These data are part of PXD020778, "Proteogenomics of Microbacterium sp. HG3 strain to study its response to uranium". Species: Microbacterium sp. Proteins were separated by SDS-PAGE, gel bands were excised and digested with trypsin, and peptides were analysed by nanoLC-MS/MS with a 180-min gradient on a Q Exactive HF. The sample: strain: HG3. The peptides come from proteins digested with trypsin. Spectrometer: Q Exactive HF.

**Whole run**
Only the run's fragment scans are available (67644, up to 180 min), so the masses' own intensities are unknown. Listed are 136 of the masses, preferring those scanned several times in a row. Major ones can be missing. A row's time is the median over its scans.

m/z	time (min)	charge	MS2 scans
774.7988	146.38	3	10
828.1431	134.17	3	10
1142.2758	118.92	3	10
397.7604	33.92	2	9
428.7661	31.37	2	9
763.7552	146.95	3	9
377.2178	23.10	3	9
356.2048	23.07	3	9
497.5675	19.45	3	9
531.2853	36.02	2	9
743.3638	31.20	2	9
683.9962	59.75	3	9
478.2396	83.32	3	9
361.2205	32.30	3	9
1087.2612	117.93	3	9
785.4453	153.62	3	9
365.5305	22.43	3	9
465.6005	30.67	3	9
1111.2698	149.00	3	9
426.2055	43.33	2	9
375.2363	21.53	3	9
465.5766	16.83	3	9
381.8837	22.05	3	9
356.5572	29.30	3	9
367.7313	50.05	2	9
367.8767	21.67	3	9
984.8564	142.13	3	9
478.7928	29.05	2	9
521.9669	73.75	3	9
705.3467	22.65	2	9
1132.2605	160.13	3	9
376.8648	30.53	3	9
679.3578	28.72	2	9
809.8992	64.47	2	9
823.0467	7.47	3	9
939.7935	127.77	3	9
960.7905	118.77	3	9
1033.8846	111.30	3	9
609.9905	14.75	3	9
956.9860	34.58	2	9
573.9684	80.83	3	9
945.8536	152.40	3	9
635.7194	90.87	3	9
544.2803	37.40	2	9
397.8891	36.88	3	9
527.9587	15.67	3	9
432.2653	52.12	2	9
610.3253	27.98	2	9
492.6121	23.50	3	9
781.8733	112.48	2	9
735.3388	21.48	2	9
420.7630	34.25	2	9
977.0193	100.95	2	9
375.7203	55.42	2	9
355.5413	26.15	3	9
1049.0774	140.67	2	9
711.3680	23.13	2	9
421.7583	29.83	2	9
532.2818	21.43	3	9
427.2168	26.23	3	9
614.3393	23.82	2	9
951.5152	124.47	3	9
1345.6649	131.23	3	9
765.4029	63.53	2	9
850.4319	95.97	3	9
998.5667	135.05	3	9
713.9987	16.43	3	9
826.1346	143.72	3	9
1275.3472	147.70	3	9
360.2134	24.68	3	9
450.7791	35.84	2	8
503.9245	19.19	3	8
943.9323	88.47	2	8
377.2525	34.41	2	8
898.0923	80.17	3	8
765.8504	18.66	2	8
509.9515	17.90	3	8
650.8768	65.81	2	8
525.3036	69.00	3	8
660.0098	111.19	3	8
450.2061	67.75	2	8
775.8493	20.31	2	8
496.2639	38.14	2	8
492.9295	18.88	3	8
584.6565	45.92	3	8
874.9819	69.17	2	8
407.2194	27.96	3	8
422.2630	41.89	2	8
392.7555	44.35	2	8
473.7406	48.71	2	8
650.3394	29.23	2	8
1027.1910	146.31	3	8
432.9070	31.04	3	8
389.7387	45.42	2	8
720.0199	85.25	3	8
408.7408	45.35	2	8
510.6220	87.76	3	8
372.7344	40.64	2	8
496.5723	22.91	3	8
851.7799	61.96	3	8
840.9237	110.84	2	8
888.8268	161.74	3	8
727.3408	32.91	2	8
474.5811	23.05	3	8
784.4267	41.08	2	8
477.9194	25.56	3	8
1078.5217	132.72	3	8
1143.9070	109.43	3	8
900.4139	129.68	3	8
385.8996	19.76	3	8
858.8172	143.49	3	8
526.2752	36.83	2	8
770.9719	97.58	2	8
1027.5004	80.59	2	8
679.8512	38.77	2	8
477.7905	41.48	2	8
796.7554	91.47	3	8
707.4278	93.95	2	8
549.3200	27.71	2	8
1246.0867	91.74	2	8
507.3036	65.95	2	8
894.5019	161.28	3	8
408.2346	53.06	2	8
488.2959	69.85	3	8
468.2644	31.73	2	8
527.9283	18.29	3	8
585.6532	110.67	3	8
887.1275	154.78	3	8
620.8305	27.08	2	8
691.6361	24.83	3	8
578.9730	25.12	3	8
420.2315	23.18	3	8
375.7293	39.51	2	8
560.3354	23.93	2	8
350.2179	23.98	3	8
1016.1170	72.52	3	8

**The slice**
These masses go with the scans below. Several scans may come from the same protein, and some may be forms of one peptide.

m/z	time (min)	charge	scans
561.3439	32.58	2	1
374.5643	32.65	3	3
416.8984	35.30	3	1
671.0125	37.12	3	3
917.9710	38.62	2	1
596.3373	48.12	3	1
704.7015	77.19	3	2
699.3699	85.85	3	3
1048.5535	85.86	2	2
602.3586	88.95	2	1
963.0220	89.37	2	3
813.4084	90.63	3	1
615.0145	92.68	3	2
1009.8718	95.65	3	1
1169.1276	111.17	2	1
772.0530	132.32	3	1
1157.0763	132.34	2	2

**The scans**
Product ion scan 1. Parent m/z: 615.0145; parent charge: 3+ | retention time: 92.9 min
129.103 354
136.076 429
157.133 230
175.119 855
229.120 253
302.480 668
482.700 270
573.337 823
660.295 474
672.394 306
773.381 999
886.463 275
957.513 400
Assigned peaks: 175.12 = y1; 573.34 = y5; 672.39 = y6; 660.30 = b6; 773.38 = b7; 886.46 = b8; 957.51 = b9; 229.12 = internal VE
Peptide call: TRSDAELLALTVAVVER
Est. probability: 90%
Also possible: nothing close
Protein: Aryldialkylphosphatase (F6W70_01590, A0AAD3X468, Microbacterium maritypicum)

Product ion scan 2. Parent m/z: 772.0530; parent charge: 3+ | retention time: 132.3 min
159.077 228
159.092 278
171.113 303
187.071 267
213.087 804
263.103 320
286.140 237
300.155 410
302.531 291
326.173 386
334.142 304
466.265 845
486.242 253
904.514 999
Assigned peaks: 466.27 = y4; 904.51 = y8; 171.11 = b2; 300.16 = b3; 159.08 = internal AS; 187.07 = internal GE; 213.09 = internal PD; 263.10 = internal FD; 286.14 = internal GID; 326.17 = internal PDL; 334.14 = internal DAF; 159.09 = imm. W
Peptide call: LGEWFGIDAFDASPDLITFAK isolated at M+1
Est. probability: 90%
Also possible: nothing close
Protein: Aspartate aminotransferase family protein (NMQ05_13280, A0ACD4B3J6, Microbacterium maritypicum)

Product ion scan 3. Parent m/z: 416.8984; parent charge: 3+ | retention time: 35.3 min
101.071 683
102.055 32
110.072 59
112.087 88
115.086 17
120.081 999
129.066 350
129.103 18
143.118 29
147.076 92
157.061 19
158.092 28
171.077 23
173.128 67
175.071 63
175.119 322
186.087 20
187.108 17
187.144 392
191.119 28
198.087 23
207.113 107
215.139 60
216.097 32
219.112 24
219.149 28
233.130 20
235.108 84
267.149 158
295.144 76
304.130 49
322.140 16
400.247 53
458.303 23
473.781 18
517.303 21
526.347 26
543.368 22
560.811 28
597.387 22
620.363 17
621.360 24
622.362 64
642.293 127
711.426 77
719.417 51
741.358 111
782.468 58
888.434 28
Assigned peaks: 175.12 = y1; 543.37 = y4; 400.25 = y7^2; 473.78 = y8^2; 517.30 = y9^2; 560.81 = y10^2; 129.07 = b2; 216.10 = b3; 158.09 = y1-NH3; 526.35 = y4-NH3; 597.39 = y5-NH3; 711.43 = y6-NH3; 782.47 = y7-NH3; 198.09 = b3-H2O; 101.07 = a2; 147.08 = internal SS-CO; 157.06 = internal SS-H2O; 175.07 = internal SS; 186.09 = internal AN; 191.12 = internal FA-CO; 207.11 = internal SF-CO; 219.11 = internal FA; 235.11 = internal SF; 304.13 = internal SSF-H2O; 322.14 = internal SSF; 112.09 = imm. R-NH3; 120.08 = imm. F
Peptide call: GASSFANAVLRR
Est. probability: 99%
Also possible: nothing close
Protein: rRNA small subunit methyltransferase B (F6W70_08435, A0AAD3X637, Microbacterium maritypicum)

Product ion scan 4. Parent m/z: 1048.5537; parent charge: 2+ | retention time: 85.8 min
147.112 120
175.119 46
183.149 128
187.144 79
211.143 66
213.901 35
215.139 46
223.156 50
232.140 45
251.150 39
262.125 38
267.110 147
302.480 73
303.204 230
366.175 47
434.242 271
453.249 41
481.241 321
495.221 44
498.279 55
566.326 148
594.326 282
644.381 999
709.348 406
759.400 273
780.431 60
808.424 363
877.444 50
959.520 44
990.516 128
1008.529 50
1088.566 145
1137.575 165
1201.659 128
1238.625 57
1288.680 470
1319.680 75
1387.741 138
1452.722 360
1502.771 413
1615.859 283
Assigned peaks: 147.11 = y1; 303.20 = y3; 434.24 = y4; 644.38 = y6; 759.40 = y7; 959.52 = y9; 1088.57 = y10; 1201.66 = y11; 1288.68 = y12; 1387.74 = y13; 1502.77 = y14; 1615.86 = y15; 215.14 = b2; 481.24 = b4; 594.33 = b5; 709.35 = b6; 808.42 = b7; 1008.53 = b9; 1137.58 = b10; 1238.63 = b11; 1452.72 = b13; 877.44 = b8-H2O; 990.52 = b9-H2O; 1319.68 = b12-H2O; 187.14 = a2; 453.25 = a4; 566.33 = a5; 183.15 = internal PI-CO; 211.14 = internal PI; 223.16 = internal HL-CO; 251.15 = internal HL; 267.11 = internal EH; 366.18 = internal HLD; 495.22 = internal EHLD
Peptide call: TLEHLDVSLETVDPIMGVK
Est. probability: 99%
Also possible: nothing close

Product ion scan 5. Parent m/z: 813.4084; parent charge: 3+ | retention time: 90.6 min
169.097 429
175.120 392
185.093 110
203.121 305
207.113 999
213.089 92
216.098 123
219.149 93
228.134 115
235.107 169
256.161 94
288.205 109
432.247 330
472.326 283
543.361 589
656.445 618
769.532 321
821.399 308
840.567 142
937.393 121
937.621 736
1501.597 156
Assigned peaks: 175.12 = y1; 288.21 = y2; 472.33 = y4; 543.36 = y5; 656.45 = y6; 769.53 = y7; 840.57 = y8; 937.62 = y9; 235.11 = b2; 1501.60 = b15; 207.11 = a2; 169.10 = internal PA; 185.09 = internal DP-CO; 213.09 = internal DP; 216.10 = internal GSA
Peptide call: SFESNPHAADDGSADPALLAALLR
Est. probability: 90%
Also possible: nothing close

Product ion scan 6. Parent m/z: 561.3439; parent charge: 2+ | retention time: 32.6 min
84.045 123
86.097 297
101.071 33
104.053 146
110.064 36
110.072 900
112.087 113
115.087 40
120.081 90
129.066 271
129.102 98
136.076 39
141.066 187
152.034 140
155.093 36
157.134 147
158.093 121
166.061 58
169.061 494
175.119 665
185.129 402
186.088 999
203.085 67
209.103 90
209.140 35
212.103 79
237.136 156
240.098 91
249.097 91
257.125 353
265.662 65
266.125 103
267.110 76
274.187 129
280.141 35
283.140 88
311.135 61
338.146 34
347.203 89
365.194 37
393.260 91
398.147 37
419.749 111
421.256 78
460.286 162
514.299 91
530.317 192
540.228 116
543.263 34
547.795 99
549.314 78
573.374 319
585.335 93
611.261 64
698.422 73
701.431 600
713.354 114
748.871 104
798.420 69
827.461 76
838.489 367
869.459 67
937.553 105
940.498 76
Assigned peaks: 175.12 = y1; 347.20 = y3; 460.29 = y4; 573.37 = y5; 701.43 = y6; 838.49 = y7; 419.75 = y7^2; 937.55 = y8; 185.13 = b2; 421.26 = b4; 549.31 = b5; 158.09 = y1-NH3; 157.13 = a2; 393.26 = a4; 209.14 = internal VH-CO; 237.14 = internal VH; 266.13 = internal HQ; 365.19 = internal VHQ; 84.05 = imm. Q-NH3; 86.10 = imm. L/I; 101.07 = imm. Q; 110.07 = imm. H; 112.09 = imm. R-NH3
Peptide call: LAVHQLLATR
Est. probability: 99%
Also possible: nothing close
Protein: rRNA small subunit methyltransferase B (F6W70_08435, A0AAD3X637, Microbacterium maritypicum)

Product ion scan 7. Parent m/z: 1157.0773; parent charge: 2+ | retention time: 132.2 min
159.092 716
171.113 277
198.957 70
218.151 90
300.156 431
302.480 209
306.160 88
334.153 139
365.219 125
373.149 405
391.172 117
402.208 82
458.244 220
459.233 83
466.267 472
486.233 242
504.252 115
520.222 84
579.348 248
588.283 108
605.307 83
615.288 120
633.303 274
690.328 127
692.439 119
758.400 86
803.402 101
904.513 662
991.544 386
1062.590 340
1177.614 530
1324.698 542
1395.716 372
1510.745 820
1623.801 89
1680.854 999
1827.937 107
Assigned peaks: 218.15 = y2; 365.22 = y3; 466.27 = y4; 579.35 = y5; 692.44 = y6; 904.51 = y8; 991.54 = y9; 1062.59 = y10; 1177.61 = y11; 1324.70 = y12; 1395.72 = y13; 1510.75 = y14; 1623.80 = y15; 1680.85 = y16; 1827.94 = y17; 171.11 = b2; 300.16 = b3; 486.23 = b4; 633.30 = b5; 690.33 = b6; 803.40 = b7; 615.29 = b5-H2O; 605.31 = a5; 306.16 = internal WF-CO; 334.15 = internal WF; 373.15 = internal GEW; 520.22 = internal GEWF; 159.09 = imm. W
Peptide call: LGEWFGIDAFDASPDLITFAK
Est. probability: 99%
Also possible: nothing close
Protein: Aspartate aminotransferase family protein (NMQ05_13280, A0ACD4B3J6, Microbacterium maritypicum)

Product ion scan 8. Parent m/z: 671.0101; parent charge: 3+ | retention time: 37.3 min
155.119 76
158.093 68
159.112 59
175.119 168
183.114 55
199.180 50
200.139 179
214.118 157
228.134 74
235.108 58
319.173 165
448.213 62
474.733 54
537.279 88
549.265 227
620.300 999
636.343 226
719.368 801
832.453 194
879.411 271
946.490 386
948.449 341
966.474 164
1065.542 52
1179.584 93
Assigned peaks: 175.12 = y1; 319.17 = y3; 448.21 = y4; 549.27 = y5; 620.30 = y6; 719.37 = y7; 832.45 = y8; 946.49 = y9; 537.28 = b6; 636.34 = b7; 966.47 = b10; 1065.54 = b11; 1179.58 = b12; 158.09 = y1-NH3; 948.45 = b10-H2O; 474.73 = b10-H2O^2; 200.14 = internal NL-CO; 214.12 = internal VN; 228.13 = internal NL
Peptide call: VASHAAVNESVNLVATESGR
Est. probability: 99%
Also possible: nothing close
Protein: rRNA small subunit methyltransferase B (F6W70_08435, A0AAD3X637, Microbacterium maritypicum)

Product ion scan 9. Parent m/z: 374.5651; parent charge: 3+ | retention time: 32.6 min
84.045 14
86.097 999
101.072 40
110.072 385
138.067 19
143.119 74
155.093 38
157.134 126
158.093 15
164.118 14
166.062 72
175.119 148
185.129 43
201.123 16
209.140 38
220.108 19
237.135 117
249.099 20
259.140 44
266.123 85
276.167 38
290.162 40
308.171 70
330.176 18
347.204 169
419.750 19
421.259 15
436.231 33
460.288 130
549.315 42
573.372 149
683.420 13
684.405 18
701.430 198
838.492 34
Same neutral mass as scan 6, in a different charge state and at about the same time. Shared peaks include that scan's b5, y1, y3, y4, y5, y6, y7 and y7^2.
Assigned peaks: 175.12 = y1; 276.17 = y2; 347.20 = y3; 460.29 = y4; 573.37 = y5; 701.43 = y6; 838.49 = y7; 419.75 = y7^2; 185.13 = b2; 421.26 = b4; 549.32 = b5; 158.09 = y1-NH3; 259.14 = y2-NH3; 330.18 = y3-NH3; 683.42 = y6-H2O; 684.41 = y6-NH3; 157.13 = a2; 209.14 = internal VH-CO; 237.14 = internal VH; 266.12 = internal HQ; 308.17 = internal AVH; 436.23 = internal AVHQ; 84.05 = imm. Q-NH3; 86.10 = imm. L/I; 101.07 = imm. Q; 110.07 = imm. H
Peptide call: LAVHQLLATR
Est. probability: 99%
Also possible: nothing close
Protein: rRNA small subunit methyltransferase B (F6W70_08435, A0AAD3X637, Microbacterium maritypicum)

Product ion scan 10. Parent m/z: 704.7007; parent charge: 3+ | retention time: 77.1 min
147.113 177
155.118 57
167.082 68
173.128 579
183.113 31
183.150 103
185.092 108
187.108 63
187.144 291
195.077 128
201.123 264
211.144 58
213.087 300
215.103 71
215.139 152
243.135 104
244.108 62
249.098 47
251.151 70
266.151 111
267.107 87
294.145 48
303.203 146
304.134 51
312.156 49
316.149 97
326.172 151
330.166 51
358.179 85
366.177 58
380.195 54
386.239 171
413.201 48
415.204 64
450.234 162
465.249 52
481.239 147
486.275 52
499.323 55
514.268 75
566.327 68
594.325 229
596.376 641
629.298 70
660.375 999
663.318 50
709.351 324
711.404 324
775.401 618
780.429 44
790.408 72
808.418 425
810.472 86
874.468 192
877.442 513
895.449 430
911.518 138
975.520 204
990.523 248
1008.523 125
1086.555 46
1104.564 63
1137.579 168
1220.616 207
Relative to scan 4, the neutral mass is about 15.99 Da heavier. Recurring here: scan 4's b4, b5, b6, b7, b9, b10, y1 and y3. Shifted by that mass: scan 4's y4 to 450.23, y6 to 660.38, y7 to 775.40, y9 to 975.52, y10 to 1104.56.
Assigned peaks: 147.11 = y1; 303.20 = y3; 450.23 = y4; 660.38 = y6; 775.40 = y7; 874.47 = y8; 975.52 = y9; 1104.56 = y10; 215.14 = b2; 481.24 = b4; 594.33 = b5; 709.35 = b6; 808.42 = b7; 895.45 = b8; 1008.52 = b9; 1137.58 = b10; 386.24 = y4-CH4SO; 499.32 = y5-CH4SO; 596.38 = y6-CH4SO; 711.40 = y7-CH4SO; 810.47 = y8-CH4SO; 911.52 = y9-CH4SO; 1086.56 = y10-H2O; 326.17 = b3-H2O; 790.41 = b7-H2O; 877.44 = b8-H2O; 990.52 = b9-H2O; 1220.62 = b11-H2O; 187.14 = a2; 566.33 = a5; 780.43 = a7; 173.13 = internal SL-CO; 183.11 = internal SL-H2O; 183.15 = internal PI-CO; 185.09 = internal DP-CO; 187.11 = internal VS; 201.12 = internal SL; 211.14 = internal PI; 213.09 = internal DP; 215.10 = internal DV; 243.14 = internal LE; 249.10 = internal EH-H2O; 251.15 = internal HL; 267.11 = internal EH; 304.13 = internal M(+15.99)GV; 312.16 = internal VDP; 316.15 = internal TVD; 330.17 = internal SLE; 358.18 = internal PIM(+15.99); 366.18 = internal HLD; 380.20 = internal LEH; 413.20 = internal TVDP; 465.25 = internal HLDV; 514.27 = internal PIM(+15.99)GV
Peptide call: TLEHLDVSLETVDPIM(+15.99)GVK
Est. probability: 99%
Also possible: nothing close

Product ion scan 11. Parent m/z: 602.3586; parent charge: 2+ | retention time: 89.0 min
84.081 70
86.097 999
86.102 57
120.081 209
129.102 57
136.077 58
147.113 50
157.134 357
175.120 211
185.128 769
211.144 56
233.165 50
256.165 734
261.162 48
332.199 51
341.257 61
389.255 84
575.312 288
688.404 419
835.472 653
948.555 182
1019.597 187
Assigned peaks: 175.12 = y1; 389.26 = y3; 575.31 = y5; 688.40 = y6; 835.47 = y7; 948.56 = y8; 1019.60 = y9; 185.13 = b2; 256.17 = b3; 157.13 = a2; 233.17 = internal LF-CO; 261.16 = internal LF; 332.20 = internal ALF; 86.10 = imm. L/I; 120.08 = imm. F
Peptide call: LAALFIADITR
Est. probability: 99%
Also possible: nothing close
Protein: Aryldialkylphosphatase (F6W70_01590, A0AAD3X468, Microbacterium maritypicum)

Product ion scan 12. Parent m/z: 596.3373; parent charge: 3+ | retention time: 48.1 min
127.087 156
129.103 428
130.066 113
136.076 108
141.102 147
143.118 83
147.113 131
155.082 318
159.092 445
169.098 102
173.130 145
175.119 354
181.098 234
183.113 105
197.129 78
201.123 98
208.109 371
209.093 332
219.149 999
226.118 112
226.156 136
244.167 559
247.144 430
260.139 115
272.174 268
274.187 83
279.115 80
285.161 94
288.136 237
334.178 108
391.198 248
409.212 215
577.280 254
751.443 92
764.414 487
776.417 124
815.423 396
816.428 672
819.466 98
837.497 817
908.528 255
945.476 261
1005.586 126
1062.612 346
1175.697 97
Assigned peaks: 147.11 = y1; 244.17 = y2; 837.50 = y8; 908.53 = y9; 1005.59 = y10; 1062.61 = y11; 1175.70 = y12; 226.12 = b2; 129.10 = y1-H2O; 226.16 = y2-H2O; 208.11 = b2-H2O; 209.09 = b2-NH3; 409.21 = b4-NH3; 764.41 = b7-H2O; 159.09 = imm. W
Peptide call: QPVTWLGPAPVRGPSPK
Est. probability: 99%
Also possible: nothing close

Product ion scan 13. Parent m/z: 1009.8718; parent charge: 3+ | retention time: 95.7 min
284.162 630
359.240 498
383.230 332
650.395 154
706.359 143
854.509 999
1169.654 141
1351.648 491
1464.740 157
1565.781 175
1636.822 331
Assigned peaks: 359.24 = y3; 854.51 = y8; 1169.65 = y11; 706.36 = b6
Peptide call: RLGTYDAIIAAAADRSPDSIDPAVLDALR isolated at M+1
Est. probability: 60%
Also possible: nothing close
Protein: rRNA small subunit methyltransferase B (F6W70_08435, A0AAD3X637, Microbacterium maritypicum), if the peptide is right

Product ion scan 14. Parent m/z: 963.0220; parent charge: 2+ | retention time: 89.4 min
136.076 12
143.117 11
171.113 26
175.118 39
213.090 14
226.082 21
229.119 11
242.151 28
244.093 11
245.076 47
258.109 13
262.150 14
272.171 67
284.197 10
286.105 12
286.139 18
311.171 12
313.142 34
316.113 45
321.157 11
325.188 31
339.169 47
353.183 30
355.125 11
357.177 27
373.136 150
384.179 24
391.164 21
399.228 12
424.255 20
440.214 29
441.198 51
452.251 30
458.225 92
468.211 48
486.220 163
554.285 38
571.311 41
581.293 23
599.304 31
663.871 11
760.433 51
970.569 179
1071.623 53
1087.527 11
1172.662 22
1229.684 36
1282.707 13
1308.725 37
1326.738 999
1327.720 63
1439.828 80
Assigned peaks: 175.12 = y1; 262.15 = y2; 760.43 = y8; 970.57 = y10; 1071.62 = y11; 1172.66 = y12; 1229.68 = y13; 1326.74 = y14; 663.87 = y14^2; 1439.83 = y15; 245.08 = b2; 316.11 = b3; 373.14 = b4; 486.22 = b5; 599.30 = b6; 1308.73 = y14-H2O; 355.13 = b4-H2O; 468.21 = b5-H2O; 581.29 = b6-H2O; 458.23 = a5; 571.31 = a6; 143.12 = internal GL-CO; 171.11 = internal GL; 242.15 = internal AGL; 258.11 = internal EAG; 284.20 = internal GLL; 325.19 = internal PIGG; 357.18 = internal PGTT
Peptide call: DEAGLLPGTTPIGGGTILSR
Est. probability: 99%
Also possible: nothing close

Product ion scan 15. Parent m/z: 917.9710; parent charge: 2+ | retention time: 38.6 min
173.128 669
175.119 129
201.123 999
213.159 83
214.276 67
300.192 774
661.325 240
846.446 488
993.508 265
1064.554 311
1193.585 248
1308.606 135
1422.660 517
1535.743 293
Assigned peaks: 175.12 = y1; 661.33 = y5; 846.45 = y7; 993.51 = y8; 1064.55 = y9; 1193.59 = y10; 1308.61 = y11; 1422.66 = y12; 1535.74 = y13; 201.12 = b2; 300.19 = b3; 173.13 = a2; 213.16 = internal IV
Peptide call: SIVLNDEAFGKTQQER
Est. probability: 99%
Also possible: nothing close
Protein: Transglycosylase domain-containing protein (PWF71_13060, A0AAJ5V9S9, Microbacterium maritypicum)

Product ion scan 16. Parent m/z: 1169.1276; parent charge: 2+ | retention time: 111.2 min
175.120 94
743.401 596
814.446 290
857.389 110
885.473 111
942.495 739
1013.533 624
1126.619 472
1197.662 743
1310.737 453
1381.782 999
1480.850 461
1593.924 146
Assigned peaks: 175.12 = y1; 743.40 = y7; 814.45 = y8; 885.47 = y9; 942.50 = y10; 1013.53 = y11; 1126.62 = y12; 1197.66 = y13; 1310.74 = y14; 1381.78 = y15; 1480.85 = y16; 1593.92 = y17; 857.39 = b8
Peptide call: VQDEGSQLVALALAGAAPITAGER
Est. probability: 99%
Also possible: nothing close
Protein: rRNA small subunit methyltransferase B (F6W70_08435, A0AAD3X637, Microbacterium maritypicum)

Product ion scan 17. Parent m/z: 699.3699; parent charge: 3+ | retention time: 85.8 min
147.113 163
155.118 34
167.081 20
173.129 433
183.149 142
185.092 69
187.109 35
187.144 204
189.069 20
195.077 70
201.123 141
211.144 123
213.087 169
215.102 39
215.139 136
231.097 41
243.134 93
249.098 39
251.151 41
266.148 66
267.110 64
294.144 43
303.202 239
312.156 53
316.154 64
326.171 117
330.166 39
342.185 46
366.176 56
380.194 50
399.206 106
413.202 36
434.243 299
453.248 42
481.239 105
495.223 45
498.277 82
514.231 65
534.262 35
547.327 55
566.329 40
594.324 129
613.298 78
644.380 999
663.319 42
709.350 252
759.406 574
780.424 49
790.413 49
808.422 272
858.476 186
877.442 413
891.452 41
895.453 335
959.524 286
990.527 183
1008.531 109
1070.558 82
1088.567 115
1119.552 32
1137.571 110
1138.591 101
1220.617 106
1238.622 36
The same neutral mass as scan 4, in a different charge state and at about the same time. Shared peaks include that scan's b11, y1, y3, y4, y6, y7, y9 and y10.
Assigned peaks: 147.11 = y1; 303.20 = y3; 434.24 = y4; 547.33 = y5; 644.38 = y6; 759.41 = y7; 858.48 = y8; 959.52 = y9; 1088.57 = y10; 215.14 = b2; 481.24 = b4; 594.32 = b5; 709.35 = b6; 808.42 = b7; 895.45 = b8; 1008.53 = b9; 1137.57 = b10; 1238.62 = b11; 1070.56 = y10-H2O; 326.17 = b3-H2O; 790.41 = b7-H2O; 877.44 = b8-H2O; 990.53 = b9-H2O; 1220.62 = b11-H2O; 187.14 = a2; 453.25 = a4; 566.33 = a5; 780.42 = a7; 173.13 = internal SL-CO; 183.15 = internal PI-CO; 185.09 = internal DP-CO; 187.11 = internal VS; 189.07 = internal MG; 201.12 = internal SL; 211.14 = internal PI; 213.09 = internal DP; 215.10 = internal DV; 231.10 = internal ET; 243.13 = internal LE; 249.10 = internal EH-H2O; 251.15 = internal HL; 267.11 = internal EH; 312.16 = internal VDP; 330.17 = internal SLE; 342.19 = internal PIM; 366.18 = internal HLD; 380.19 = internal LEH; 399.21 = internal PIMG; 413.20 = internal TVDP; 495.22 = internal EHLD; 498.28 = internal PIMGV
Peptide call: TLEHLDVSLETVDPIMGVK
Est. probability: 99%
Also possible: nothing close

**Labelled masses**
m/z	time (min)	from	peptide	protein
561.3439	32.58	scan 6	LAVHQLLATR	rRNA small subunit methyltransferase B (A0AAD3X637)
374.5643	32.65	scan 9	LAVHQLLATR	rRNA small subunit methyltransferase B (A0AAD3X637)
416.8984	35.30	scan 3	GASSFANAVLRR	rRNA small subunit methyltransferase B (A0AAD3X637)
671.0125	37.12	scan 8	VASHAAVNESVNLVATESGR	rRNA small subunit methyltransferase B (A0AAD3X637)
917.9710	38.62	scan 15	SIVLNDEAFGKTQQER	Transglycosylase domain-containing protein (A0AAJ5V9S9)
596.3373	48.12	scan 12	QPVTWLGPAPVRGPSPK	-
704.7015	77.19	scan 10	TLEHLDVSLETVDPIM(+15.99)GVK	-
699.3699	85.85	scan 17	TLEHLDVSLETVDPIMGVK	-
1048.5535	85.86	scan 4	TLEHLDVSLETVDPIMGVK	-
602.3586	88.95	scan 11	LAALFIADITR	Aryldialkylphosphatase (A0AAD3X468)
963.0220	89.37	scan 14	DEAGLLPGTTPIGGGTILSR	-
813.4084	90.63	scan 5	SFESNPHAADDGSADPALLAALLR	-
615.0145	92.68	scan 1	TRSDAELLALTVAVVER	Aryldialkylphosphatase (A0AAD3X468)
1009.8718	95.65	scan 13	RLGTYDAIIAAAADRSPDSIDPAVLDALR isolated at M+1 (uncertain)	rRNA small subunit methyltransferase B (A0AAD3X637), if the peptide is right
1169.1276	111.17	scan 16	VQDEGSQLVALALAGAAPITAGER	rRNA small subunit methyltransferase B (A0AAD3X637)
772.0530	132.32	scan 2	LGEWFGIDAFDASPDLITFAK isolated at M+1	Aspartate aminotransferase family protein (A0ACD4B3J6)
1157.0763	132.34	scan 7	LGEWFGIDAFDASPDLITFAK	Aspartate aminotransferase family protein (A0ACD4B3J6)

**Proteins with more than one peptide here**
- Scans 1 and 11: 2 peptides of Aryldialkylphosphatase (F6W70_01590, A0AAD3X468, Microbacterium maritypicum). These scans cover residues 111-121 and 244-260 of its 323 residues.
- Scans 3, 6, 8, 9 and 16: 4 peptides of rRNA small subunit methyltransferase B (F6W70_08435, A0AAD3X637, Microbacterium maritypicum). These scans cover residues 82-123 and 230-253 of its 462 residues. Scan 13 may belong here too.